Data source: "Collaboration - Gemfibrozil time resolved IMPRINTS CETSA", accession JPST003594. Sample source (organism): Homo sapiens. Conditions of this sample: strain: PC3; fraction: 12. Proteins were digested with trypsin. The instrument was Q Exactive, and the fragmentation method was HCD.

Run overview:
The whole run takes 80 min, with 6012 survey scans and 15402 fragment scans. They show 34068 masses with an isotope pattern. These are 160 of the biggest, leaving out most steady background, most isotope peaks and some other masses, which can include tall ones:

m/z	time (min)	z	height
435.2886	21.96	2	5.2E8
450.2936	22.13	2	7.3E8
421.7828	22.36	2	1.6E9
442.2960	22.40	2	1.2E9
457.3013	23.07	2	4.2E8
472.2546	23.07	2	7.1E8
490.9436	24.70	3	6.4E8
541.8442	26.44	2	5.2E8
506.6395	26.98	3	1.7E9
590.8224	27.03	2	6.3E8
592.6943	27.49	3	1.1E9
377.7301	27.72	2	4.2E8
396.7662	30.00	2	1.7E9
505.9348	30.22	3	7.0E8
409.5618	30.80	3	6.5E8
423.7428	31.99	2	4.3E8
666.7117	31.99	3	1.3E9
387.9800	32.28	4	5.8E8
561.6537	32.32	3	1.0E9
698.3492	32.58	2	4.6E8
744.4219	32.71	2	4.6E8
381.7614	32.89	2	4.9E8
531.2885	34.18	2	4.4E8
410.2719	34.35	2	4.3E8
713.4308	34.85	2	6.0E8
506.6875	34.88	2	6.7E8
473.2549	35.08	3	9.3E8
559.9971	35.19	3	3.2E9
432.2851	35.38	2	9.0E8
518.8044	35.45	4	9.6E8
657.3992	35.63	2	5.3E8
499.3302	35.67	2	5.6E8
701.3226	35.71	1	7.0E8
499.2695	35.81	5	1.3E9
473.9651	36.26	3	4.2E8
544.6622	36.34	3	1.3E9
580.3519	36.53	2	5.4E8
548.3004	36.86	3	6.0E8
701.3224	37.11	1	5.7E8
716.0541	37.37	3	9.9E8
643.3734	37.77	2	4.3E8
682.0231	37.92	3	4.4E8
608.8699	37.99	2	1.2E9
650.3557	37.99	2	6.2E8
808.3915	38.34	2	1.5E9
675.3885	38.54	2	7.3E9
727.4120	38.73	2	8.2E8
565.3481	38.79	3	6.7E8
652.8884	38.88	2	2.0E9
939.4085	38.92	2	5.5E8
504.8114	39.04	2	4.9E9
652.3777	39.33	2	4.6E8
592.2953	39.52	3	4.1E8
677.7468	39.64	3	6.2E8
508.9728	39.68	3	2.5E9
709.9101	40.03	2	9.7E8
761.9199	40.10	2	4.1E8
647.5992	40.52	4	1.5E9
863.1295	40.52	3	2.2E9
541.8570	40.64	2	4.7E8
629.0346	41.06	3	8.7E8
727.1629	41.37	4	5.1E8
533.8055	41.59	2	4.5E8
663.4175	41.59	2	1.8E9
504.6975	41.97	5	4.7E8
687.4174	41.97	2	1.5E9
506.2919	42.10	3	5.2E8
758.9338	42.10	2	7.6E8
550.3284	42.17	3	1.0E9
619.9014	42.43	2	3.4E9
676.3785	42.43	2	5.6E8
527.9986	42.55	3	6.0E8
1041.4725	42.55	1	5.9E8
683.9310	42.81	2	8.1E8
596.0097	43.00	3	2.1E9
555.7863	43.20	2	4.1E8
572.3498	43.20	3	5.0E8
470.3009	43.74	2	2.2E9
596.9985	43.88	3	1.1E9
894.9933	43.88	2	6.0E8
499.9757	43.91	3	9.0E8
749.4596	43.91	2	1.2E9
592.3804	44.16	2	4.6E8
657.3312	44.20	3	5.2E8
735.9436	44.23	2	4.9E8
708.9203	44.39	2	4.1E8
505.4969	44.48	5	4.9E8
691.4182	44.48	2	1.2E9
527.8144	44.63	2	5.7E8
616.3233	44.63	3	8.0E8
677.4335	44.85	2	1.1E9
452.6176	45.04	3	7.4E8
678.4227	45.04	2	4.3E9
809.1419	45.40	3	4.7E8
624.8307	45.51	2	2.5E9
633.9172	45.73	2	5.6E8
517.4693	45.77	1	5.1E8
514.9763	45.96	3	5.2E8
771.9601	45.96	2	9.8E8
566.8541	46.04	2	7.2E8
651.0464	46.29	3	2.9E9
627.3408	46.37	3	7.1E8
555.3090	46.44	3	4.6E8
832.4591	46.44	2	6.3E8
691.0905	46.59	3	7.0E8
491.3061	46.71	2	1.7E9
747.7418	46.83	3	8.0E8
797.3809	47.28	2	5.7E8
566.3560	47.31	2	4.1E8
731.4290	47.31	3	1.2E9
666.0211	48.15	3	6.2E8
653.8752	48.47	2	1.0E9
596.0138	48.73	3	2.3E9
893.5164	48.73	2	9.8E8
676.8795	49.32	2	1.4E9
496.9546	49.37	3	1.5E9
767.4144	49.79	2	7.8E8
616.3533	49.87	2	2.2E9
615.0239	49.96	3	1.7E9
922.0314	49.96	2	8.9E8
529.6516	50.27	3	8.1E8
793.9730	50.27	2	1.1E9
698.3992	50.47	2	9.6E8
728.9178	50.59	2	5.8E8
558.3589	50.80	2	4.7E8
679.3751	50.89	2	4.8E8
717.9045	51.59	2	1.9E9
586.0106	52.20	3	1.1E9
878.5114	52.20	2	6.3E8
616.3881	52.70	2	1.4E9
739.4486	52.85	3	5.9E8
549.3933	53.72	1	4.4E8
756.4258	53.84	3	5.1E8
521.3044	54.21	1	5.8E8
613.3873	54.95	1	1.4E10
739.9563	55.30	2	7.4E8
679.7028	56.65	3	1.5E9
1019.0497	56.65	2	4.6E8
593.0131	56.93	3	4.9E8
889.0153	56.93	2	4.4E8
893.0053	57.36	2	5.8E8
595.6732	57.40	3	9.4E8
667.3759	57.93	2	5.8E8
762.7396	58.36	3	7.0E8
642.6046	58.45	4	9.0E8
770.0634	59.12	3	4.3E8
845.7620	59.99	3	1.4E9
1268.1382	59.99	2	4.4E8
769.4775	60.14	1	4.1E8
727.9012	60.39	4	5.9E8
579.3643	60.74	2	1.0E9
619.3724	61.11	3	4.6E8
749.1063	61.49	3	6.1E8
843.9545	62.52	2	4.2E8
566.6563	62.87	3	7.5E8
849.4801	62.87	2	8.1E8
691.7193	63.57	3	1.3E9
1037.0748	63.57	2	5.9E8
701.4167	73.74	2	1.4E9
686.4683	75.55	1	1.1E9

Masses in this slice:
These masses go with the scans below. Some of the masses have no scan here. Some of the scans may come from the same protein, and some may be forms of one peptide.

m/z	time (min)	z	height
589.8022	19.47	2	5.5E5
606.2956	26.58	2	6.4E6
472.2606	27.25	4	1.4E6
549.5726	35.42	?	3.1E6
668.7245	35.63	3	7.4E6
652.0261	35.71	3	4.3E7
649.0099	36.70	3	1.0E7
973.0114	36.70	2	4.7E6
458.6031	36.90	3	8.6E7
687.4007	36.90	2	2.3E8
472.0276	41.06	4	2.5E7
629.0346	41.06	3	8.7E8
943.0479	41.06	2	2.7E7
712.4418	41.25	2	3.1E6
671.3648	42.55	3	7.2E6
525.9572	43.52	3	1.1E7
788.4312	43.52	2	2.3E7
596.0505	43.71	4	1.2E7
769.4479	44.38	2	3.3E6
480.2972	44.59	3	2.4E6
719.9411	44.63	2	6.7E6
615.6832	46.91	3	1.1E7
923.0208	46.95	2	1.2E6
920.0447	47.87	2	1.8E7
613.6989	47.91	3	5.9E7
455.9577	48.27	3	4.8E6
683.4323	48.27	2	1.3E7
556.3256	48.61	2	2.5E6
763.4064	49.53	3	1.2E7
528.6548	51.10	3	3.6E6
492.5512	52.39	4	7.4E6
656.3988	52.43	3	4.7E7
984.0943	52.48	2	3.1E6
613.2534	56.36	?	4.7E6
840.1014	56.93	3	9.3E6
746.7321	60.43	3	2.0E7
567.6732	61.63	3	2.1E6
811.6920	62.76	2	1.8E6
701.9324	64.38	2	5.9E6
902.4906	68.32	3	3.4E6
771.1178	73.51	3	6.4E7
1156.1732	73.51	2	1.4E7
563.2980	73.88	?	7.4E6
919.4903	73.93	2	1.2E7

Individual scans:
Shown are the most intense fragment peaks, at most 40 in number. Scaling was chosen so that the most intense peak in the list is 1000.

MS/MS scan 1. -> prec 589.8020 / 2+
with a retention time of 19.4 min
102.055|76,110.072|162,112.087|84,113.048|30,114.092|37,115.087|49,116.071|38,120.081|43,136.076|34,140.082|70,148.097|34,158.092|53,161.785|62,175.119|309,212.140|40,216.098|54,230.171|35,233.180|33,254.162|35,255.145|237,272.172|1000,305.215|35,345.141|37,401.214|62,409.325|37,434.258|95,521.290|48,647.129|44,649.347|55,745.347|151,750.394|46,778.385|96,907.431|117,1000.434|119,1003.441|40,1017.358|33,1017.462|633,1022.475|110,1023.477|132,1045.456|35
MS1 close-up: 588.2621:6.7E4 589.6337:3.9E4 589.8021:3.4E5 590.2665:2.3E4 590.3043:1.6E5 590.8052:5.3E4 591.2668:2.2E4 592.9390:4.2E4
Ranking:
1. [+304.2071]-ESQEEPR (prob. 99%)
Protein: Epidermal growth factor receptor kinase substrate 8-like protein 2 (EPS8L2, Q9H6S3)
Peak labels: {"102.06": "E immonium", "112.09": "R-NH3 immonium", "158.09": "y1-NH3", "175.12": "y1", "216.10": "SQ internal", "254.16": "y2-H2O", "255.15": "y2-NH3", "272.17": "y2", "305.22": "cleaved tag", "345.14": "SQE internal", "401.21": "y3", "434.26": "b1", "521.29": "b2", "649.35": "b3", "745.35": "y6", "750.39": "a4", "778.39": "b4", "907.43": "b5"}

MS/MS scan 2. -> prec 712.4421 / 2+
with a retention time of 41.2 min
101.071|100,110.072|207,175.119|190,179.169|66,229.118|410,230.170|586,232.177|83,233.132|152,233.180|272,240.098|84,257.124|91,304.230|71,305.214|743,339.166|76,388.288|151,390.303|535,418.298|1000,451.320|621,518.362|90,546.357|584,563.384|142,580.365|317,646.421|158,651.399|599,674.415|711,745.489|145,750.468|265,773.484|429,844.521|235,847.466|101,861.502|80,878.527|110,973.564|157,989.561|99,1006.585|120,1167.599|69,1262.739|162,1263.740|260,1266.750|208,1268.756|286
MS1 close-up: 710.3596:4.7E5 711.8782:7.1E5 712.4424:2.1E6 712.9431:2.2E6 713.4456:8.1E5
Ranking:
1. [+304.2071]-LQQVAEK[+304.2071] (prob. 99%)
Protein: UDP-N-acetylhexosamine pyrophosphorylase (UAP1, Q16222)
Peak labels: {"101.07": "Q immonium", "257.12": "QQ internal", "305.21": "cleaved tag", "390.30": "a1", "418.30": "b1", "451.32": "y1", "518.36": "a2", "546.36": "b2", "580.37": "y2", "646.42": "a3", "651.40": "y3", "674.42": "b3", "745.49": "a4", "750.47": "y4", "773.48": "b4", "844.52": "b5", "861.50": "y5-NH3", "878.53": "y5", "973.56": "b6", "989.56": "y6-NH3", "1006.59": "y6"}

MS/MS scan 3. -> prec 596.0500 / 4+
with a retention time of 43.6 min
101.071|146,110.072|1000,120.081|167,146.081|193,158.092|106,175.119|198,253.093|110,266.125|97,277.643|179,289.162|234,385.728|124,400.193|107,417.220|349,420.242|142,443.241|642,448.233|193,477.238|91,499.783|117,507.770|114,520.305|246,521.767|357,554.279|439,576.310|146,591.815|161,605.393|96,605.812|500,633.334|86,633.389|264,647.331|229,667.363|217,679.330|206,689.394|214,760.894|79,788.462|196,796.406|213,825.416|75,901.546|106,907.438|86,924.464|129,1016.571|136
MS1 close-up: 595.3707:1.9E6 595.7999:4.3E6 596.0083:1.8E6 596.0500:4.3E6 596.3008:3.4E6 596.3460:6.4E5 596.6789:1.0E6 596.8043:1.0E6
Ranking:
1. [+304.2071]-DGFRDFPAM[+15.9949]VQELHQGGR selected as M+1 (prob. 99%)
Protein: Lysosomal alpha-glucosidase (GAA, P10253)
Peak labels: {"101.07": "Q immonium", "110.07": "H immonium", "120.08": "F immonium", "158.09": "y1-NH3", "175.12": "y1", "266.13": "HQ internal", "277.64": "y5^2", "289.16": "y3", "400.19": "y4-NH3", "417.22": "y4", "420.24": "b1", "448.23": "b5^2", "521.77": "b6^2", "554.28": "y5", "605.81": "b8^2", "667.36": "y6", "679.33": "b9^2", "796.41": "y7", "907.44": "y8-NH3", "924.46": "y8"}

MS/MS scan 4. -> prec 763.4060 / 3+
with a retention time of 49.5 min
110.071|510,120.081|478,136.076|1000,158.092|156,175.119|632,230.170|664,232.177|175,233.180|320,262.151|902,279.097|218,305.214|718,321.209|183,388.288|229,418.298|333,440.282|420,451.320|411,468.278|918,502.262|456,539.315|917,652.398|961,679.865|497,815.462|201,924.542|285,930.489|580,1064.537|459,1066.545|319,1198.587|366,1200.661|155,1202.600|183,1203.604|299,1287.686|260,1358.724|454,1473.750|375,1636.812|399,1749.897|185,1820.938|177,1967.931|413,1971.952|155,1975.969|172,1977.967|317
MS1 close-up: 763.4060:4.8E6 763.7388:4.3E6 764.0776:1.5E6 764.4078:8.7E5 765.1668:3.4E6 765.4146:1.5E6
Ranking:
1. [+304.2071]-YALYDASFETK[+304.2071]ESR (prob. 99%)
Protein: Destrin (DSTN, P60981)
Peak labels: {"120.08": "F immonium", "136.08": "Y immonium", "158.09": "y1-NH3", "175.12": "y1", "262.15": "y2", "279.10": "YD internal", "305.21": "cleaved tag", "440.28": "a1", "468.28": "b1", "539.32": "b2", "652.40": "b3", "679.87": "y9^2", "815.46": "b4", "924.54": "y5", "930.49": "b5", "1200.66": "y7", "1287.69": "y8", "1358.72": "y9", "1473.75": "y10", "1636.81": "y11", "1749.90": "y12", "1820.94": "y13"}

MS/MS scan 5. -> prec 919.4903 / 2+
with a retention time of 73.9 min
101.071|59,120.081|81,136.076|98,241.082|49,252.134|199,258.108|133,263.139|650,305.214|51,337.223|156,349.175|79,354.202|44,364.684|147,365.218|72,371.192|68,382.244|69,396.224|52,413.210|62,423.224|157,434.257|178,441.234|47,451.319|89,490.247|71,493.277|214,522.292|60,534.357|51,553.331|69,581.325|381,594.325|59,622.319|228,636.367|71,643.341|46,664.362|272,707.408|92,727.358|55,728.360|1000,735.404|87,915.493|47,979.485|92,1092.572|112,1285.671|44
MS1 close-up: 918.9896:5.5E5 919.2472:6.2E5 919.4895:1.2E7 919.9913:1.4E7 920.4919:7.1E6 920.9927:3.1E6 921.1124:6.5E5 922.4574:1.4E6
Ranking:
1. [+304.2071]-EFM[+15.9949]PPGLQELIPF (prob. 99%)
Protein: Serine--tRNA ligase, cytoplasmic (SARS1, P49591)
Peak labels: {"101.07": "Q immonium", "120.08": "F immonium", "252.13": "PPG internal", "258.11": "QE internal", "263.14": "y2", "305.21": "cleaved tag", "365.22": "PPGL internal", "371.19": "LQE internal", "396.22": "PGLQ internal", "434.26": "b1", "493.28": "PPGLQ internal", "553.33": "a2", "581.33": "b2", "622.32": "PPGLQE internal", "664.36": "b3-CH4SO", "728.36": "b3", "915.49": "b6-CH4SO", "979.49": "b6", "1092.57": "b7", "1285.67": "b9-CH4SO"}

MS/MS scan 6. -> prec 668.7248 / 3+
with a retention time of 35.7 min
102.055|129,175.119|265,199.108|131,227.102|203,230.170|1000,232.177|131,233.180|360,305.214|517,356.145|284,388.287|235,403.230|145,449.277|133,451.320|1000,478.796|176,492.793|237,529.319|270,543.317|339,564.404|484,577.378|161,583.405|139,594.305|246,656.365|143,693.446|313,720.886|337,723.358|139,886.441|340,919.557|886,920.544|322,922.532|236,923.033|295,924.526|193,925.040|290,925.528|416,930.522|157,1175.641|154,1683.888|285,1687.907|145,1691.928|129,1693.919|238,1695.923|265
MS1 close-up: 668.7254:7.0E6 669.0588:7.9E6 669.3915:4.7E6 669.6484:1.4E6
Ranking:
1. [+304.2071]-K[+304.2071]C[+57.0215]STPEEIK[+304.2071] (prob. 99%)
Protein: Destrin (DSTN, P60981)
Peak labels: {"102.06": "E immonium", "305.21": "cleaved tag", "356.15": "PEE internal", "449.28": "b2^2", "451.32": "y1", "492.79": "b3^2", "543.32": "b4^2", "564.40": "y2", "656.37": "b6^2", "693.45": "y3", "720.89": "b7^2"}

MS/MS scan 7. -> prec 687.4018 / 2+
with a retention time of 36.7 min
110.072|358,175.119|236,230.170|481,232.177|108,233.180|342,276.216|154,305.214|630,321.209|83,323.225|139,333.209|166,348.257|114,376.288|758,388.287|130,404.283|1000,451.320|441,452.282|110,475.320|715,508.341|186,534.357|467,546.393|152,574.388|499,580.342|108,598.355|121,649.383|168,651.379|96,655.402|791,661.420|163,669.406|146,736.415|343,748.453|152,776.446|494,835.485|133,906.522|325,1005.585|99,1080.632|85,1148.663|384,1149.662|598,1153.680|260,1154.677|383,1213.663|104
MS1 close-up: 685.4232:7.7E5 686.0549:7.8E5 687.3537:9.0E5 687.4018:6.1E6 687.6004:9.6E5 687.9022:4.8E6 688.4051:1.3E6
Ranking:
1. [+304.2071]-VAVSDM[+15.9949]K[+304.2071] (prob. 99%)
Protein: Cytoplasmic aconitate hydratase (ACO1, P21399)
Peak labels: {"305.21": "cleaved tag", "376.29": "a1", "404.28": "b1", "451.32": "y1", "475.32": "b2", "534.36": "y2-CH4SO", "546.39": "a3", "574.39": "b3", "580.34": "y2-H2O", "598.36": "y2", "649.38": "y3-CH4SO", "655.40": "precursor-CH4SO^2", "661.42": "b4", "736.42": "y4-CH4SO", "748.45": "a5", "776.45": "b5", "835.49": "y5-CH4SO", "906.52": "y6-CH4SO"}

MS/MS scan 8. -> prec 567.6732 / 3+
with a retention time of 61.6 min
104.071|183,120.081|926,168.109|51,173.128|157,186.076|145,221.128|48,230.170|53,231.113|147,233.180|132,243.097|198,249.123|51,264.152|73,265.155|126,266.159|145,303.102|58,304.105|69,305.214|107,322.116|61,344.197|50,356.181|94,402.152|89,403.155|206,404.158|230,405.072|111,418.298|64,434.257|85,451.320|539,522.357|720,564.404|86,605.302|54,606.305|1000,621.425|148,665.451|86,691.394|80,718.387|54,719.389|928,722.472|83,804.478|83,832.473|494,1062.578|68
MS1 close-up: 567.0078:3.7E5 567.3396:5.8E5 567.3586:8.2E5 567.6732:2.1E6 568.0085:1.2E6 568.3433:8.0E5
Ranking:
1. [+304.2071]-EGDLLFTVAK[+304.2071] (prob. 99%)
Protein: Eukaryotic translation initiation factor 3 subunit I (EIF3I, Q13347)
Peak labels: {"120.08": "F immonium", "221.13": "FT-CO internal", "231.11": "FT-H2O internal", "249.12": "FT internal", "305.21": "cleaved tag", "434.26": "b1", "451.32": "y1", "522.36": "y2", "606.31": "b3", "621.43": "y3", "691.39": "a4", "719.39": "b4", "722.47": "y4", "804.48": "a5", "832.47": "b5", "1062.58": "b7-H2O"}

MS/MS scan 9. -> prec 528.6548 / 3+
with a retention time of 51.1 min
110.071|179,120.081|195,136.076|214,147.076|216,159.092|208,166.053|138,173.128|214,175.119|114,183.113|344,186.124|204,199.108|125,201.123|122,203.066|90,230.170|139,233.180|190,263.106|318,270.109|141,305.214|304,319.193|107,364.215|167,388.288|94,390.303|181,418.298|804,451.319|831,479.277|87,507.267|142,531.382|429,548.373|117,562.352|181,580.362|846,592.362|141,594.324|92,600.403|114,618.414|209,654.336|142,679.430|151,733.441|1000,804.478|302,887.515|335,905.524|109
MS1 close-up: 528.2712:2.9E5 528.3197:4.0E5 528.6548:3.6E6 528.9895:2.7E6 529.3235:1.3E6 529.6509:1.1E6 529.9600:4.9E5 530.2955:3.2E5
Ranking:
1. [+304.2071]-LLSDATVEK[+304.2071] (prob. 99%)
Protein: Protein FAM50A (FAM50A, Q14320)
Peak labels: {"173.13": "LS-CO internal", "183.11": "LS-H2O internal", "201.12": "LS internal", "203.07": "SD internal", "305.21": "cleaved tag", "390.30": "a1", "418.30": "b1", "451.32": "y1", "531.38": "b2", "562.35": "y2-H2O", "580.36": "y2", "600.40": "b3-H2O", "618.41": "b3", "679.43": "y3", "733.44": "b4", "804.48": "b5", "887.52": "b6-H2O", "905.52": "b6"}

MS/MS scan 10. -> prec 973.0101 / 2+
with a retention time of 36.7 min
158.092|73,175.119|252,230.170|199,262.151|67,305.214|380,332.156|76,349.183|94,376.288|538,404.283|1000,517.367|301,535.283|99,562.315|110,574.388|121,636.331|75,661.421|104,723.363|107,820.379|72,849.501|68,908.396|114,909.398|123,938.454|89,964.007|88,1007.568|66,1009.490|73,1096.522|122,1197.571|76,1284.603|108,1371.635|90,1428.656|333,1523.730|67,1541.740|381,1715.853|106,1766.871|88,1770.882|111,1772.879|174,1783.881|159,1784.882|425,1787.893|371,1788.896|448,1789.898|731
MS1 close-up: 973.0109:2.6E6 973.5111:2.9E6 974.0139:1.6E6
Ranking:
1. [+304.2071]-VLGSSTSATNSTSVSSR (prob. 99%)
Protein: PCNA-associated factor (PCLAF, Q15004)
Peak labels: {"158.09": "y1-NH3", "175.12": "y1", "262.15": "y2", "305.21": "cleaved tag", "332.16": "y3-NH3", "349.18": "y3", "376.29": "a1", "404.28": "b1", "517.37": "b2", "535.28": "y5", "574.39": "b3", "636.33": "y6", "661.42": "b4", "723.36": "y7", "820.38": "y8-NH3", "849.50": "b6", "938.45": "y9", "964.01": "precursor-H2O^2", "1007.57": "b8", "1009.49": "y10", "1096.52": "y11", "1197.57": "y12", "1284.60": "y13", "1371.64": "y14", "1428.66": "y15", "1523.73": "y16-H2O", "1541.74": "y16"}

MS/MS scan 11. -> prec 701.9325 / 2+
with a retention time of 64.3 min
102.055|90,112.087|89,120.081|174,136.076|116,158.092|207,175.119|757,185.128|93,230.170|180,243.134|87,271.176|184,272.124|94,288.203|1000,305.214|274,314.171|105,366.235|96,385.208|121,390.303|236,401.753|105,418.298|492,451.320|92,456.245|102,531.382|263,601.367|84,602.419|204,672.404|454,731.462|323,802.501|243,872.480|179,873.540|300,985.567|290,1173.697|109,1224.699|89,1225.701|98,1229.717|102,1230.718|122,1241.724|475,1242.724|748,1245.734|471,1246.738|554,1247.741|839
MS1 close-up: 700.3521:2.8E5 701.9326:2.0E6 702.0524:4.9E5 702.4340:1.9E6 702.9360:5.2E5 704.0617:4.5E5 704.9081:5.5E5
Ranking:
1. [+304.2071]-LLAEAALELR (prob. 99%)
Protein: Abscission/NoCut checkpoint regulator (ZFYVE19, Q96K21)
Peak labels: {"102.06": "E immonium", "112.09": "R-NH3 immonium", "158.09": "y1-NH3", "175.12": "y1", "185.13": "LA internal", "243.13": "LE internal", "271.18": "y2-NH3", "272.12": "AEA internal", "288.20": "y2", "305.21": "cleaved tag", "314.17": "LAE internal", "385.21": "LAEA internal", "390.30": "a1", "418.30": "b1", "531.38": "b2", "601.37": "y5", "602.42": "b3", "672.40": "y6", "731.46": "b4", "802.50": "b5", "872.48": "y8", "873.54": "b6", "985.57": "y9"}

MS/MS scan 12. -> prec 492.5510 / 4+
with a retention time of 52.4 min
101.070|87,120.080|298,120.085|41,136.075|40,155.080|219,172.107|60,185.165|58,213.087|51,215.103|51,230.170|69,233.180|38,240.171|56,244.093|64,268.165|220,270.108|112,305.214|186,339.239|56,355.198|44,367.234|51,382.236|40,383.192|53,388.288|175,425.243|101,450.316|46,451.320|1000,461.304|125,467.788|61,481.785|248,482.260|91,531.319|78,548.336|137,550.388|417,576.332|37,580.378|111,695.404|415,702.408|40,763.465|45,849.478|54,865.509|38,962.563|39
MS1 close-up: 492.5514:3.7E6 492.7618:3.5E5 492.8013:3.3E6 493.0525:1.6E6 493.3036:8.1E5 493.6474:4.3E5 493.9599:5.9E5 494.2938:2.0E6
Ranking:
1. FK[+304.2071]DPGLVDQLVK[+304.2071] (prob. 99%)
Protein: Serine--tRNA ligase, cytoplasmic (SARS1, P49591)
Peak labels: {"101.07": "Q immonium", "120.08": "F immonium", "155.08": "PG internal", "213.09": "DP internal", "215.10": "VD internal", "244.09": "DQ internal", "268.17": "PGL internal", "270.11": "DPG internal", "305.21": "cleaved tag", "367.23": "PGLV internal", "383.19": "DPGL internal", "425.24": "b5^2", "451.32": "y1", "481.79": "b6^2", "482.26": "PGLVD internal", "531.32": "b7^2", "548.34": "K[+304.2071]D internal", "550.39": "y2", "580.38": "b2", "695.40": "b3", "702.41": "K[+304.2071]DPG internal", "849.48": "b5", "962.56": "b6"}

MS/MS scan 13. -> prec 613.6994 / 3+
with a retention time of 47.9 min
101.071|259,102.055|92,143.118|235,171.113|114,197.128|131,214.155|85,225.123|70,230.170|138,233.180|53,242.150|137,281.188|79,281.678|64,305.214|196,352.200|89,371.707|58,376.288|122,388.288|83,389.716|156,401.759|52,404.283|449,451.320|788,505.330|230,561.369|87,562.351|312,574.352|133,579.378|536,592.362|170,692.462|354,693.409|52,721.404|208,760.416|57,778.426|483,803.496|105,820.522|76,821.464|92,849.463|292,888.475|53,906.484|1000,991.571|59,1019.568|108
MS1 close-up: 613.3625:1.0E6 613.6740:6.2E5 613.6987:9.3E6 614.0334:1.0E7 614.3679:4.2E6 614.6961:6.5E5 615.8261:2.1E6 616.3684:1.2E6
Ranking:
1. [+304.2071]-VTSEGAGLQLQK[+304.2071] (prob. 99%)
Protein: Lysosomal alpha-glucosidase (GAA, P10253)
Peak labels: {"101.07": "Q immonium", "102.06": "E immonium", "143.12": "GL-CO internal", "171.11": "GL internal", "214.16": "LQ-CO internal", "242.15": "LQ internal", "281.68": "y2-NH3^2", "305.21": "cleaved tag", "376.29": "a1", "404.28": "b1", "451.32": "y1", "505.33": "b2", "561.37": "y2-H2O", "562.35": "y2-NH3", "574.35": "b3-H2O", "579.38": "y2", "592.36": "b3", "692.46": "y3", "693.41": "a4", "721.40": "b4", "760.42": "b5-H2O", "778.43": "b5", "803.50": "y4-NH3", "820.52": "y4", "821.46": "a6", "849.46": "b6", "888.48": "b7-H2O", "906.48": "b7", "991.57": "a8", "1019.57": "b8"}

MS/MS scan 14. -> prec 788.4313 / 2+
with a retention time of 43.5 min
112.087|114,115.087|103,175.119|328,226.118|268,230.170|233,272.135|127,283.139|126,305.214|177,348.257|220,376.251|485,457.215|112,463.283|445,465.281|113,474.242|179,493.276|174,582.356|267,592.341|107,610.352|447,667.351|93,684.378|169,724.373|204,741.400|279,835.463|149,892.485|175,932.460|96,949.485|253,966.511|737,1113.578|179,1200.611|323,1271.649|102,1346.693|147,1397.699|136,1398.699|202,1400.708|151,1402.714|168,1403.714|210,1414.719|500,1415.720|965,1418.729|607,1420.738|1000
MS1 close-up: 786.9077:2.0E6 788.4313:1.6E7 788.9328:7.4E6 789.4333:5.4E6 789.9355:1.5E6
Ranking:
1. [+304.2071]-ASFPQGPIGGANR (prob. 99%)
Protein: Acyl-protein thioesterase 1 (LYPLA1, O75608)
Peak labels: {"112.09": "R-NH3 immonium", "175.12": "y1", "226.12": "PQ internal", "272.14": "y2-NH3", "283.14": "PQG internal", "305.21": "cleaved tag", "348.26": "a1", "376.25": "b1", "457.22": "y5-NH3", "463.28": "b2", "474.24": "y5", "493.28": "PQGPI internal", "582.36": "a3", "592.34": "b3-H2O", "610.35": "b3", "667.35": "y7-NH3", "684.38": "y7", "724.37": "y8-NH3", "741.40": "y8", "835.46": "b5", "892.49": "b6", "949.49": "y10-NH3", "966.51": "y10", "1113.58": "y11", "1200.61": "y12"}

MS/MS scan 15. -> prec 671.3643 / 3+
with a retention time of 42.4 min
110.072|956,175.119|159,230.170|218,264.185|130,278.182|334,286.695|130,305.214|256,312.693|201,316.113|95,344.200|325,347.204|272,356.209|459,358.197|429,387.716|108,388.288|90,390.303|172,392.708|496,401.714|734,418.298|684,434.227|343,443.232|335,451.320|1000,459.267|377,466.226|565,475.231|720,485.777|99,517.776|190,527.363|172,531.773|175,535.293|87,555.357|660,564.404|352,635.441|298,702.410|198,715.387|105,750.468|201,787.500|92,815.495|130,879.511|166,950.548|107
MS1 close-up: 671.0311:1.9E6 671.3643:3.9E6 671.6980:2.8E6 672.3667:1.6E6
Ranking:
1. [+304.2071]-LHC[+57.0215]SM[+15.9949]LAEDAIK[+304.2071] (prob. 99%)
Protein: Iron-sulfur cluster assembly enzyme ISCU (ISCU, Q9H1K1)
Peak labels: {"110.07": "H immonium", "278.18": "b2^2", "305.21": "cleaved tag", "316.11": "AED internal", "358.20": "b3^2", "390.30": "a1", "392.71": "b4-H2O^2", "401.71": "b4^2", "418.30": "b1", "451.32": "y1", "466.23": "b5-H2O^2", "475.23": "b5^2", "527.36": "a2", "531.77": "b6^2", "555.36": "b2", "564.40": "y2", "635.44": "y3", "715.39": "b3", "750.47": "y4", "879.51": "y5", "950.55": "y6"}

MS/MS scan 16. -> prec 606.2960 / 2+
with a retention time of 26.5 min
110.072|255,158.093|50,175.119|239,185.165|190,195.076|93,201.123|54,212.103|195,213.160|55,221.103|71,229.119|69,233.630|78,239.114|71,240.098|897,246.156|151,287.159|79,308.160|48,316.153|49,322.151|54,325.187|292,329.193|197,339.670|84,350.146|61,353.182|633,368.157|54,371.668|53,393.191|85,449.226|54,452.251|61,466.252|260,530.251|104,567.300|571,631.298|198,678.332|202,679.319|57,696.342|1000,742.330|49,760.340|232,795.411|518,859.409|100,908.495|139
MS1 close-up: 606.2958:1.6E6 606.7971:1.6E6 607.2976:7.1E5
Ranking: unknown

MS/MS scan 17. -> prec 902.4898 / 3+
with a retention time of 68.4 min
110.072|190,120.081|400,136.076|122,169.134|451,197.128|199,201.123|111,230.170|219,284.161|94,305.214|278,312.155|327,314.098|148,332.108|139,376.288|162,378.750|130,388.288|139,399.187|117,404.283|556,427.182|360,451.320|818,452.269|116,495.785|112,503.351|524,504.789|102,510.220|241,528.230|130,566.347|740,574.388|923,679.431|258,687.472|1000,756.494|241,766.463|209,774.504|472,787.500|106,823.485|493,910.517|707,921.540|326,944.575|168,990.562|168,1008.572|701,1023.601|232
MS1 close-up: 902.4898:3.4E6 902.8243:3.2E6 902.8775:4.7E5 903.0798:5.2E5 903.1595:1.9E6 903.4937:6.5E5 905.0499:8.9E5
Ranking:
1. [+304.2071]-VVALSM[+15.9949]SPVDDTFISGSLDK[+304.2071] (prob. 99%)
Protein: WD repeat-containing protein 82 (WDR82, Q6UXN9)
Peak labels: {"120.08": "F immonium", "169.13": "PV-CO internal", "197.13": "PV internal", "201.12": "LS internal", "284.16": "SPV internal", "305.21": "cleaved tag", "312.16": "PVD internal", "314.10": "DDT-H2O internal", "332.11": "DDT internal", "376.29": "a1", "399.19": "SPVD internal", "404.28": "b1", "427.18": "PVDD internal", "451.32": "y1", "503.35": "b2", "528.23": "PVDDT internal", "566.35": "y2", "574.39": "b3", "679.43": "y3", "687.47": "b4", "756.49": "b5-H2O", "766.46": "y4", "774.50": "b5", "823.49": "y5", "910.52": "y6", "921.54": "b6", "944.58": "b7-CH4SO", "990.56": "b7-H2O", "1008.57": "b7", "1023.60": "y7"}

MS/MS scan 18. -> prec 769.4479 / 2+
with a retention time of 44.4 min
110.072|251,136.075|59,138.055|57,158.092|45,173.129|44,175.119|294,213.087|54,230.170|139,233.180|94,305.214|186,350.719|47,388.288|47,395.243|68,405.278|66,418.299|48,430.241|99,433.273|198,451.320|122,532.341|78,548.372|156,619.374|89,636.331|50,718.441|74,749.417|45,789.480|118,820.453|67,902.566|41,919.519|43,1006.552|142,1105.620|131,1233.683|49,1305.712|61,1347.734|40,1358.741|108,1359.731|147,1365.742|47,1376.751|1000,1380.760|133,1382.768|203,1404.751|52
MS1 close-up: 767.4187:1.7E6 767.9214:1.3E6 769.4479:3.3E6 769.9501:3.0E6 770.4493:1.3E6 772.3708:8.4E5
Ranking:
1. [+304.2071]-QVSVALSSSSIR (prob. 99%)
Protein: NudC domain-containing protein 3 (NUDCD3, Q8IVD9)
Peak labels: {"158.09": "y1-NH3", "175.12": "y1", "305.21": "cleaved tag", "405.28": "a1", "433.27": "b1", "532.34": "b2", "619.37": "b3", "636.33": "y6", "718.44": "b4", "749.42": "y7", "789.48": "b5", "820.45": "y8", "902.57": "b6", "919.52": "y9", "1006.55": "y10", "1105.62": "y11"}

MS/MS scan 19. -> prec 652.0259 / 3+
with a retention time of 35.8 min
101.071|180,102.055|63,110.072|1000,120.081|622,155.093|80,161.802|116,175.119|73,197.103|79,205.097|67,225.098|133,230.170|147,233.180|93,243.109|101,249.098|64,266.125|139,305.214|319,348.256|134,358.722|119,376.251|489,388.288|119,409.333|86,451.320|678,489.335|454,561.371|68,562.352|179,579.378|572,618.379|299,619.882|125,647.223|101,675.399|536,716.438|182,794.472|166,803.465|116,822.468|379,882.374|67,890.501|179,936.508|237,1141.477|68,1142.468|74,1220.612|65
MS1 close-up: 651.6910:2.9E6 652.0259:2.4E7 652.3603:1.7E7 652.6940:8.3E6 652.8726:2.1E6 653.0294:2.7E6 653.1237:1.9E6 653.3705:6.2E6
Ranking:
1. [+304.2071]-AIEGFNQSSHQK[+304.2071] (prob. 99%)
Protein: UDP-N-acetylhexosamine pyrophosphorylase (UAP1, Q16222)
Peak labels: {"101.07": "Q immonium", "102.06": "E immonium", "110.07": "H immonium", "120.08": "F immonium", "197.10": "SH-CO internal", "205.10": "GF internal", "225.10": "SH internal", "243.11": "NQ internal", "266.13": "HQ internal", "305.21": "cleaved tag", "348.26": "a1", "358.72": "y3^2", "376.25": "b1", "451.32": "y1", "489.34": "b2", "561.37": "y2-H2O", "562.35": "y2-NH3", "579.38": "y2", "618.38": "b3", "675.40": "b4", "716.44": "y3", "794.47": "a5", "803.47": "y4", "822.47": "b5", "890.50": "y5", "936.51": "b6", "1220.61": "b9-H2O"}

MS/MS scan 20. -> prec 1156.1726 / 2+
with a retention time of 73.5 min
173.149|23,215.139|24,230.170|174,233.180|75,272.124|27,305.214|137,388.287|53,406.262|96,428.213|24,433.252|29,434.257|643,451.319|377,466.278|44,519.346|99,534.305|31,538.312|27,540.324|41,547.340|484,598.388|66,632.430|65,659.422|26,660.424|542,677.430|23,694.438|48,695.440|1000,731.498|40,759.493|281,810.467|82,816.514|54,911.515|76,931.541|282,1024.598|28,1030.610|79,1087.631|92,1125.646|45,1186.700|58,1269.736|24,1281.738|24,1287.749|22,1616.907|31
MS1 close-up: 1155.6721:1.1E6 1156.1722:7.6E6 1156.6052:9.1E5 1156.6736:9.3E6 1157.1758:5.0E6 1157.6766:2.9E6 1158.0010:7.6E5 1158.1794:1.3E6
Ranking:
1. [+304.2071]-EILVGDVGVTITDPFK[+304.2071] (prob. 99%)
Protein: Destrin (DSTN, P60981)
Peak labels: {"215.14": "TI internal", "272.12": "VGD internal", "305.21": "cleaved tag", "406.26": "a1", "434.26": "b1", "451.32": "y1", "519.35": "a2", "547.34": "b2", "598.39": "y2", "632.43": "a3", "660.42": "b3", "677.43": "y3-H2O", "695.44": "y3", "731.50": "a4", "759.49": "b4", "810.47": "y4", "816.51": "b5", "911.52": "y5", "931.54": "b6", "1024.60": "y6", "1030.61": "b7", "1087.63": "b8", "1125.65": "y7", "1186.70": "b9", "1269.74": "b10-H2O", "1281.74": "y9", "1287.75": "b10", "1616.91": "b13"}

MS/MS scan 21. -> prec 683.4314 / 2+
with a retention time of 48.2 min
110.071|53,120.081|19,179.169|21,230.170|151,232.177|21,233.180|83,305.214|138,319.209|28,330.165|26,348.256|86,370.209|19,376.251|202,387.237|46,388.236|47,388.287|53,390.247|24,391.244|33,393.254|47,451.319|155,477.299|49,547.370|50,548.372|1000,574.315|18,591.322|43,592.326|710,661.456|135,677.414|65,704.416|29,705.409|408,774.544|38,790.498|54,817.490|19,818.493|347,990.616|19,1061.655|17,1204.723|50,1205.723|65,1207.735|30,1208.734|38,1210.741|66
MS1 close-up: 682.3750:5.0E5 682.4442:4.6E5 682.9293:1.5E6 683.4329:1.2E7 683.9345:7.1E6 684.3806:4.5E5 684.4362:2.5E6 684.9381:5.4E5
Ranking:
1. [+304.2071]-ATDILPK[+304.2071] (prob. 99%)
Protein: Heat shock protein 75 kDa, mitochondrial (TRAP1, Q12931)
Peak labels: {"305.21": "cleaved tag", "330.17": "TDI internal", "348.26": "a1", "376.25": "b1", "451.32": "y1", "477.30": "b2", "548.37": "y2", "574.32": "b3-H2O", "592.33": "b3", "661.46": "y3", "677.41": "a4", "705.41": "b4", "774.54": "y4", "790.50": "a5", "818.49": "b5", "990.62": "y6"}

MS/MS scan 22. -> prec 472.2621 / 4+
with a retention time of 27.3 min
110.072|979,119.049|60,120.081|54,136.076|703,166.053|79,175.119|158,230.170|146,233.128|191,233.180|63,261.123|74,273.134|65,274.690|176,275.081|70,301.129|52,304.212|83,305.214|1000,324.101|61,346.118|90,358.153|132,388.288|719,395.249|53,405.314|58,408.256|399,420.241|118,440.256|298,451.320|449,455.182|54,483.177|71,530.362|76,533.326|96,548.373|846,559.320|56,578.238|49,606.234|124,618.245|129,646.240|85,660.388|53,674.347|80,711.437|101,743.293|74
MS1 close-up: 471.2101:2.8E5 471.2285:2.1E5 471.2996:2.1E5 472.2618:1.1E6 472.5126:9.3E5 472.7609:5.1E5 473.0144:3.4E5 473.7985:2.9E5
Ranking:
1. K[+304.2071]PYC[+57.0215]NAHYPK[+304.2071] (prob. 40%)
2. [+304.2071]-KPYC[+57.0215]NAHYPK[+304.2071] (prob. 5%)
3. something unlisted (prob. 55%)
Same sequence; the site is what is uncertain.
Protein: LIM and SH3 domain protein 1 (LASP1, Q14847) (or a close relative), if the peptide is right
Peak labels, taking the likeliest candidate: {"110.07": "H immonium", "136.08": "Y immonium", "233.13": "PY-CO internal", "261.12": "PY internal", "273.13": "HY-CO internal", "274.69": "y2^2", "275.08": "C[+57.0215]N internal", "301.13": "HY internal", "305.21": "cleaved tag", "324.10": "YC[+57.0215] internal", "346.12": "C[+57.0215]NA internal", "405.31": "a1", "451.32": "y1", "483.18": "C[+57.0215]NAH internal", "530.36": "b2", "548.37": "y2", "606.23": "PYC[+57.0215]NA internal", "711.44": "y3", "743.29": "PYC[+57.0215]NAH internal"}

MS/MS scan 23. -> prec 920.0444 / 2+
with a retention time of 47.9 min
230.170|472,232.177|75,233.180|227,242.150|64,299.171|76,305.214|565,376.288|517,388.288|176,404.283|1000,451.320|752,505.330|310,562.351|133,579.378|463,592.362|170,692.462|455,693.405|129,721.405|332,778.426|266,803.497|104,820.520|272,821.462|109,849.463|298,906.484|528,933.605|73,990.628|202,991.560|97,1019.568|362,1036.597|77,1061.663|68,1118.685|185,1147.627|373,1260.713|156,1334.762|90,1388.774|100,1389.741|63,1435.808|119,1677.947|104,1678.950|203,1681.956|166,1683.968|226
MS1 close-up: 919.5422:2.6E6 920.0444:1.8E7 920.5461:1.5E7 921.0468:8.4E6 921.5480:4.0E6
The same neutral mass as scan 13, in a different charge state and at about the same time. Shared peaks include scan 13's b5, b6, b7, b8, y1, y2, y3 and y4.
Ranking:
1. [+304.2071]-VTSEGAGLQLQK[+304.2071] (prob. 99%)
Protein: Lysosomal alpha-glucosidase (GAA, P10253)
Peak labels: {"242.15": "LQ internal", "299.17": "GLQ internal", "305.21": "cleaved tag", "376.29": "a1", "404.28": "b1", "451.32": "y1", "505.33": "b2", "562.35": "y2-NH3", "579.38": "y2", "592.36": "b3", "692.46": "y3", "721.41": "b4", "778.43": "b5", "803.50": "y4-NH3", "820.52": "y4", "849.46": "b6", "906.48": "b7", "933.61": "y5", "990.63": "y6", "1019.57": "b8", "1061.66": "y7", "1118.69": "y8", "1147.63": "b9", "1260.71": "b10", "1334.76": "y10", "1388.77": "b11", "1435.81": "y11"}

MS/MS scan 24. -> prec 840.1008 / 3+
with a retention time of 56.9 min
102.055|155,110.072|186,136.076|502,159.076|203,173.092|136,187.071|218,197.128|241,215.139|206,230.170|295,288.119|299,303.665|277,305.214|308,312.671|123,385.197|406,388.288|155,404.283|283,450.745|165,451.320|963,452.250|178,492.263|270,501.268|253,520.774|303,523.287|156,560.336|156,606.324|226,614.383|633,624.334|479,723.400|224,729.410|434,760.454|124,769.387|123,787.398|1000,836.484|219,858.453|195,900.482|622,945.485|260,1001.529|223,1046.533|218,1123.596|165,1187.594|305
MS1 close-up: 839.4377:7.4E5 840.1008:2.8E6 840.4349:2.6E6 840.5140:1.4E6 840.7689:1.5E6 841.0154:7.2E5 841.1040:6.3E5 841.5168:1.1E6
Ranking:
1. [+304.2071]-M[+15.9949]ATYLTGELTATSEDYK[+304.2071] (prob. 99%)
Protein: Biogenesis of lysosome-related organelles complex 1 subunit 2 (BLOC1S2, Q6QNY1)
Peak labels: {"102.06": "E immonium", "136.08": "Y immonium", "159.08": "TG internal", "173.09": "AT internal", "187.07": "GE internal", "197.13": "LT-H2O internal", "215.14": "LT internal", "288.12": "TGE internal", "305.21": "cleaved tag", "451.32": "y1", "452.25": "b1", "523.29": "b2", "560.34": "b3-CH4SO", "606.32": "b3-H2O", "614.38": "y2", "624.33": "b3", "723.40": "b4-CH4SO", "729.41": "y3", "769.39": "b4-H2O", "787.40": "b4", "836.48": "b5-CH4SO", "858.45": "y4", "900.48": "b5", "945.49": "y5", "1001.53": "b6", "1046.53": "y6", "1123.60": "b8-CH4SO", "1187.59": "b8"}

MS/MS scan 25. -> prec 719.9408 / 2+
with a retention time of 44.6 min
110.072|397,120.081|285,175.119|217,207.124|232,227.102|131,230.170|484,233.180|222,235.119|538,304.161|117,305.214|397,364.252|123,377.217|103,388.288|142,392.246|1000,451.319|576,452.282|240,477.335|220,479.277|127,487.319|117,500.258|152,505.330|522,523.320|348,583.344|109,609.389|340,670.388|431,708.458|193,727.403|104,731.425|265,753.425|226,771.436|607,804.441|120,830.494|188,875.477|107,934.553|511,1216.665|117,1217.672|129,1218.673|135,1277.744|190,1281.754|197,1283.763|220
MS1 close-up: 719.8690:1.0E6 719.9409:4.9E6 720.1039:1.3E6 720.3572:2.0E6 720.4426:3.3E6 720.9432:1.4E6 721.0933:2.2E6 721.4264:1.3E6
Ranking:
1. [+304.2071]-SSPVEALK[+304.2071] (prob. 99%)
Protein: Anamorsin (CIAPIN1, Q6FI81)
Peak labels: {"305.21": "cleaved tag", "364.25": "a1", "392.25": "b1", "451.32": "y1", "479.28": "b2", "804.44": "b5", "875.48": "b6"}

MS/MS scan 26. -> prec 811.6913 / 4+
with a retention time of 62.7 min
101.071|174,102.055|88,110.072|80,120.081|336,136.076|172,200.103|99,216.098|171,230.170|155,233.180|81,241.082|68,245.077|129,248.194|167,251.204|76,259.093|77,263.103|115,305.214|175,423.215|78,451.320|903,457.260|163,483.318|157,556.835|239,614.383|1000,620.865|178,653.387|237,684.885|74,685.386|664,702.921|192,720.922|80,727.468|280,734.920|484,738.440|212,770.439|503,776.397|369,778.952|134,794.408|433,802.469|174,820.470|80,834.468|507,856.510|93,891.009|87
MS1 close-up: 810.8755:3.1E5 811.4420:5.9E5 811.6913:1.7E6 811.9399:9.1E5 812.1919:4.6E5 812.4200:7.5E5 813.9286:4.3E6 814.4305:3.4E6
Ranking:
1. [+304.2071]-K[+304.2071]EVM[+15.9949]QEVAQLSQFDEELYK[+304.2071] selected as M+1 (prob. 99%)
Protein: Serine--tRNA ligase, cytoplasmic (SARS1, P49591)
Peak labels: {"101.07": "Q immonium", "102.06": "E immonium", "120.08": "F immonium", "136.08": "Y immonium", "200.10": "AQ internal", "216.10": "SQ internal", "241.08": "EE-H2O internal", "245.08": "DE internal", "259.09": "EE internal", "263.10": "FD internal", "305.21": "cleaved tag", "451.32": "y1", "483.32": "b3^2", "556.84": "b4^2", "614.38": "y2", "620.87": "b5^2", "685.39": "b6^2", "727.47": "y3", "734.92": "b7^2", "770.44": "b8^2", "834.47": "b9^2", "856.51": "y4", "891.01": "b10^2"}

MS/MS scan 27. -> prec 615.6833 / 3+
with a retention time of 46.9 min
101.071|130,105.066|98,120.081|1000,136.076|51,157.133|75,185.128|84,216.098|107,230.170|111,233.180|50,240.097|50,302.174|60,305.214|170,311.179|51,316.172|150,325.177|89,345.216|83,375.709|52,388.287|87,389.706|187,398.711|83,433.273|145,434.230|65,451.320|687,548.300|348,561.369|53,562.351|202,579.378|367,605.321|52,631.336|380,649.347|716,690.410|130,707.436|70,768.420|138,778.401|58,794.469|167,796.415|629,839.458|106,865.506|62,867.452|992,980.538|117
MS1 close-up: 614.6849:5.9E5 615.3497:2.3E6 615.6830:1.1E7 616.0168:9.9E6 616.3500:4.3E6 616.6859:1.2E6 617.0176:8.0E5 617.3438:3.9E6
Ranking:
1. [+304.2071]-QDTFALASQQK[+304.2071] (prob. 99%)
Protein: 3-ketoacyl-CoA thiolase, peroxisomal (ACAA1, P09110)
Peak labels: {"101.07": "Q immonium", "120.08": "F immonium", "157.13": "AL-CO internal", "185.13": "AL internal", "216.10": "SQ internal", "305.21": "cleaved tag", "433.27": "b1", "451.32": "y1", "548.30": "b2", "561.37": "y2-H2O", "562.35": "y2-NH3", "579.38": "y2", "631.34": "b3-H2O", "649.35": "b3", "690.41": "y3-NH3", "707.44": "y3", "768.42": "a4", "778.40": "b4-H2O", "794.47": "y4", "796.42": "b4", "839.46": "a5", "865.51": "y5", "867.45": "b5", "980.54": "b6"}

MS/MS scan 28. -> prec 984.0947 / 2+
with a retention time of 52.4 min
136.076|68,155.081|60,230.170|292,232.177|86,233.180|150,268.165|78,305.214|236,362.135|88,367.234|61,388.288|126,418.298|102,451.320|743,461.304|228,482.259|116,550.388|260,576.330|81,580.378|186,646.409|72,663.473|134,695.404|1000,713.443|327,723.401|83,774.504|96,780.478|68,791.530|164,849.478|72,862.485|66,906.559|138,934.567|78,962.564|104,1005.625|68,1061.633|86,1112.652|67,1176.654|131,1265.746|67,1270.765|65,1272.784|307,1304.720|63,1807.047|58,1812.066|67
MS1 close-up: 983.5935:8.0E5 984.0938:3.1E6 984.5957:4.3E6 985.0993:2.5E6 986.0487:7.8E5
The same neutral mass as scan 12, in a different charge state and at about the same time. Recurring here: that scan's b2, b3, b5, b6, y1 and y2.
Ranking:
1. FK[+304.2071]DPGLVDQLVK[+304.2071] (prob. 99%)
Protein: Serine--tRNA ligase, cytoplasmic (SARS1, P49591)
Peak labels: {"155.08": "PG internal", "268.17": "PGL internal", "305.21": "cleaved tag", "367.23": "PGLV internal", "451.32": "y1", "482.26": "PGLVD internal", "550.39": "y2", "580.38": "b2", "663.47": "y3", "695.40": "b3", "774.50": "y4-NH3", "791.53": "y4", "849.48": "b5", "906.56": "y5", "934.57": "a6", "962.56": "b6", "1005.63": "y6", "1061.63": "b7", "1176.65": "b8", "1272.78": "y9", "1304.72": "b9"}

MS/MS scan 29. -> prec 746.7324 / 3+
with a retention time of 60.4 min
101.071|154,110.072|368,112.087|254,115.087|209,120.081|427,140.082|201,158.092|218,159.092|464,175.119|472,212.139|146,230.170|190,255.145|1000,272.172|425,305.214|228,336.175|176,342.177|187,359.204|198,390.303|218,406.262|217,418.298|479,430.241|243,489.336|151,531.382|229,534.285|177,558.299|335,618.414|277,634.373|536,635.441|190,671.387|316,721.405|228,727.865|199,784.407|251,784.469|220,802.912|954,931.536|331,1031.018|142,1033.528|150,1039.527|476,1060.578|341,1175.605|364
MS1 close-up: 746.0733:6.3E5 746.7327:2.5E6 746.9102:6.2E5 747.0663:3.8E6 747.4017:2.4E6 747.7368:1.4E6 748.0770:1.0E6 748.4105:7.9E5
Ranking:
1. [+304.2071]-TLDSWRDEFLIQASPR (prob. 99%)
Protein: Ras-related protein Rab-7a (RAB7A, P51149)
Peak labels: {"101.07": "Q immonium", "112.09": "R-NH3 immonium", "120.08": "F immonium", "158.09": "y1-NH3", "159.09": "W immonium", "175.12": "y1", "255.15": "y2-NH3", "272.17": "y2", "305.21": "cleaved tag", "342.18": "y3-NH3", "359.20": "y3", "406.26": "b1", "430.24": "y4", "558.30": "y5", "634.37": "b3", "671.39": "y6", "721.41": "b4", "727.87": "b9^2", "784.41": "b10^2", "784.47": "y7", "802.91": "y13^2", "931.54": "y8", "1060.58": "y9", "1175.61": "y10"}

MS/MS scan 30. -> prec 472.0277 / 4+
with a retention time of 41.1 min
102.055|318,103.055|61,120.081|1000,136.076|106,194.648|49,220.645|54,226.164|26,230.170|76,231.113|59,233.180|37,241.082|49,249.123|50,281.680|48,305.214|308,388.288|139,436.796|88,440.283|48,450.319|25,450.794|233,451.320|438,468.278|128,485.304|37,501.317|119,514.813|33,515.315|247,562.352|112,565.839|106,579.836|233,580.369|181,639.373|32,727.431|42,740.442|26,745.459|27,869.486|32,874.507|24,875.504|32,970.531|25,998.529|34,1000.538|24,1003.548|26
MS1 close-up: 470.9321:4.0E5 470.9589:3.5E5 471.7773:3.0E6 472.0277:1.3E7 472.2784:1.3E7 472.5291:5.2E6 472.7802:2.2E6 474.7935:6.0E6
Ranking:
1. [+304.2071]-YK[+304.2071]EEFEK[+304.2071] (prob. 99%)
Protein: LIM and SH3 domain protein 1 (LASP1, Q14847)
Peak labels: {"102.06": "E immonium", "120.08": "F immonium", "136.08": "Y immonium", "226.16": "y1^2", "281.68": "y2-H2O^2", "305.21": "cleaved tag", "440.28": "a1", "450.79": "b2^2", "451.32": "y1", "468.28": "b1", "515.32": "b3^2", "562.35": "y2-H2O", "579.84": "b4^2", "580.37": "y2", "727.43": "y3"}

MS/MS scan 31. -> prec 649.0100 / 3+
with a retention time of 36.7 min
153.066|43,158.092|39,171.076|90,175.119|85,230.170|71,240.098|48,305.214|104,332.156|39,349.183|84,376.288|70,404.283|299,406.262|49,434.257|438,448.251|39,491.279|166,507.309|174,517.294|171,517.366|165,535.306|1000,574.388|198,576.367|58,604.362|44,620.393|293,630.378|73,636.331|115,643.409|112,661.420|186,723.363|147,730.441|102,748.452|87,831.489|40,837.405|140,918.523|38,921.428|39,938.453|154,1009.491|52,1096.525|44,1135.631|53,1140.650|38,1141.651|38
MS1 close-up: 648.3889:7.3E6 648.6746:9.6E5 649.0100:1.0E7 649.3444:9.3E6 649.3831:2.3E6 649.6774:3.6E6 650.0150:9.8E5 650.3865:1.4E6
Same neutral mass as scan 10, at another charge and at about the same time. Shared peaks include that scan's b4, y1, y3, y6, y7, y9, y10 and y11.
Ranking:
1. [+304.2071]-VLGSSTSATNSTSVSSR (prob. 99%)
Protein: PCNA-associated factor (PCLAF, Q15004)
Peak labels: {"158.09": "y1-NH3", "175.12": "y1", "305.21": "cleaved tag", "332.16": "y3-NH3", "349.18": "y3", "376.29": "a1", "404.28": "b1", "448.25": "y4", "517.37": "b2", "574.39": "b3", "636.33": "y6", "643.41": "b4-H2O", "661.42": "b4", "723.36": "y7", "730.44": "b5-H2O", "748.45": "b5", "831.49": "b6-H2O", "837.41": "y8", "918.52": "b7-H2O", "921.43": "y9-NH3", "938.45": "y9", "1009.49": "y10", "1096.53": "y11"}

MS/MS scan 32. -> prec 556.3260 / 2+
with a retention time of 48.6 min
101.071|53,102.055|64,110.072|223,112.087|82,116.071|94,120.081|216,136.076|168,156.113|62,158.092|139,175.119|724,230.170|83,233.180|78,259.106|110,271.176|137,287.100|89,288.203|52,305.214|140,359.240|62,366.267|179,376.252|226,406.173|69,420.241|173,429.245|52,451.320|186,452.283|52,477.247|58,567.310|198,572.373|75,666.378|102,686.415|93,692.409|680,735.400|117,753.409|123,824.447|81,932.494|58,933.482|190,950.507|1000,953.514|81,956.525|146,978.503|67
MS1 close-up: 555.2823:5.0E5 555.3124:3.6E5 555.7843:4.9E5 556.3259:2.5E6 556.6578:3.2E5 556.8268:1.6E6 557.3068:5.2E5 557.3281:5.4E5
Ranking:
1. [+304.2071]-DFVSALR (prob. 99%)
Protein: Brefeldin A-inhibited guanine nucleotide-exchange protein 1 (ARFGEF1, Q9Y6D6)
Peak labels: {"112.09": "R-NH3 immonium", "120.08": "F immonium", "158.09": "y1-NH3", "175.12": "y1", "271.18": "y2-NH3", "288.20": "y2", "305.21": "cleaved tag", "359.24": "y3", "420.24": "b1", "429.25": "y4-NH3", "567.31": "b2", "666.38": "b3", "692.41": "y6", "735.40": "b4-H2O", "753.41": "b4", "824.45": "b5"}

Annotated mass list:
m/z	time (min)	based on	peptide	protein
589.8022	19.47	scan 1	[+304.2071]-ESQEEPR	EPS8L2
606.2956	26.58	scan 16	unknown	-
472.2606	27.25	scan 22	K[+304.2071]PYC[+57.0215]NAHYPK[+304.2071] (only a guess)	LASP1 (or a close relative), if the peptide is right
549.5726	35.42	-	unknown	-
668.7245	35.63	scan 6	[+304.2071]-K[+304.2071]C[+57.0215]STPEEIK[+304.2071]	DSTN
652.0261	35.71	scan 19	[+304.2071]-AIEGFNQSSHQK[+304.2071]	UAP1
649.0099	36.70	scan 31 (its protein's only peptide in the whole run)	[+304.2071]-VLGSSTSATNSTSVSSR	PCLAF (rests on one peptide)
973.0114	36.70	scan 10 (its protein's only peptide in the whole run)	[+304.2071]-VLGSSTSATNSTSVSSR	PCLAF (rests on one peptide)
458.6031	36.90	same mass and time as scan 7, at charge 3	[+304.2071]-VAVSDM[+15.9949]K[+304.2071]	ACO1
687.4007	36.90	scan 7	[+304.2071]-VAVSDM[+15.9949]K[+304.2071]	ACO1
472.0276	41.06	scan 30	[+304.2071]-YK[+304.2071]EEFEK[+304.2071]	LASP1
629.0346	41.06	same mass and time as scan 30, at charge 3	[+304.2071]-YK[+304.2071]EEFEK[+304.2071]	LASP1
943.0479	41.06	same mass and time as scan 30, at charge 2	[+304.2071]-YK[+304.2071]EEFEK[+304.2071]	LASP1
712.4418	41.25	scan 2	[+304.2071]-LQQVAEK[+304.2071]	UAP1
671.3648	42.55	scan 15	[+304.2071]-LHC[+57.0215]SM[+15.9949]LAEDAIK[+304.2071]	ISCU
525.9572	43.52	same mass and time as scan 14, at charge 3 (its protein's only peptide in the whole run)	[+304.2071]-ASFPQGPIGGANR	LYPLA1 (rests on one peptide)
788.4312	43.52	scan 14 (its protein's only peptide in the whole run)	[+304.2071]-ASFPQGPIGGANR	LYPLA1 (rests on one peptide)
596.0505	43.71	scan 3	[+304.2071]-DGFRDFPAM[+15.9949]VQELHQGGR selected as M+1	GAA
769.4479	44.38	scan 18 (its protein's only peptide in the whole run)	[+304.2071]-QVSVALSSSSIR	NUDCD3 (rests on one peptide)
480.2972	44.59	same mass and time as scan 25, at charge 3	[+304.2071]-SSPVEALK[+304.2071]	CIAPIN1
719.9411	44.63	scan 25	[+304.2071]-SSPVEALK[+304.2071]	CIAPIN1
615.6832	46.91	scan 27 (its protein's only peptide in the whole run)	[+304.2071]-QDTFALASQQK[+304.2071]	ACAA1 (rests on one peptide)
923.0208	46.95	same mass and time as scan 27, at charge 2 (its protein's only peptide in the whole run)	[+304.2071]-QDTFALASQQK[+304.2071]	ACAA1 (rests on one peptide)
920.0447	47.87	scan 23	[+304.2071]-VTSEGAGLQLQK[+304.2071]	GAA
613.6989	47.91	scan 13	[+304.2071]-VTSEGAGLQLQK[+304.2071]	GAA
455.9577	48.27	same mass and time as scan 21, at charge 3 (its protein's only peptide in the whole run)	[+304.2071]-ATDILPK[+304.2071]	TRAP1 (rests on one peptide)
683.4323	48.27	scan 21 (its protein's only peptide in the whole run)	[+304.2071]-ATDILPK[+304.2071]	TRAP1 (rests on one peptide)
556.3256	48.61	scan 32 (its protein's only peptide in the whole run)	[+304.2071]-DFVSALR	ARFGEF1 (rests on one peptide)
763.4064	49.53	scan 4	[+304.2071]-YALYDASFETK[+304.2071]ESR	DSTN
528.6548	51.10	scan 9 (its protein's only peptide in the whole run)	[+304.2071]-LLSDATVEK[+304.2071]	FAM50A (rests on one peptide)
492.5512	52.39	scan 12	FK[+304.2071]DPGLVDQLVK[+304.2071]	SARS1
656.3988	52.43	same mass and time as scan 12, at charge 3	FK[+304.2071]DPGLVDQLVK[+304.2071]	SARS1
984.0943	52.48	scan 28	FK[+304.2071]DPGLVDQLVK[+304.2071]	SARS1
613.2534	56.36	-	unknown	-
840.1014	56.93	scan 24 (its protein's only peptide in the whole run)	[+304.2071]-M[+15.9949]ATYLTGELTATSEDYK[+304.2071]	BLOC1S2 (rests on one peptide)
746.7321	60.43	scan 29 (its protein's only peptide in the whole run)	[+304.2071]-TLDSWRDEFLIQASPR	RAB7A (rests on one peptide)
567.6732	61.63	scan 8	[+304.2071]-EGDLLFTVAK[+304.2071]	EIF3I
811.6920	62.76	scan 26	[+304.2071]-K[+304.2071]EVM[+15.9949]QEVAQLSQFDEELYK[+304.2071] selected as M+1	SARS1
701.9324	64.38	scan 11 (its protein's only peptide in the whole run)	[+304.2071]-LLAEAALELR	ZFYVE19 (rests on one peptide)
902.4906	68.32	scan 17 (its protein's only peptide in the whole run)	[+304.2071]-VVALSM[+15.9949]SPVDDTFISGSLDK[+304.2071]	WDR82 (rests on one peptide)
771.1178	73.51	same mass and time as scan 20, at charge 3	[+304.2071]-EILVGDVGVTITDPFK[+304.2071]	DSTN
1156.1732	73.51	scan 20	[+304.2071]-EILVGDVGVTITDPFK[+304.2071]	DSTN
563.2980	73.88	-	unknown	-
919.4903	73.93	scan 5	[+304.2071]-EFM[+15.9949]PPGLQELIPF	SARS1

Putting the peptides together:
- Scans 2 and 19: 2 peptides of UDP-N-acetylhexosamine pyrophosphorylase (UAP1, Q16222). These scans cover residues 52-63 and 146-152 of its 522 residues.
- Scans 3, 13 and 23: 2 peptides of Lysosomal alpha-glucosidase (GAA, P10253). These scans cover residues 419-436 and 892-903 of its 952 residues.
- Scans 4, 6 and 20: 3 peptides of Destrin (DSTN, P60981). These scans cover residues 22-30, 54-69 and 82-95 of its 165 residues.
- Scans 5, 12, 26 and 28: 3 peptides of Serine--tRNA ligase, cytoplasmic (SARS1, P49591). These scans cover residues 27-38, 231-249 and 458-470 of its 514 residues.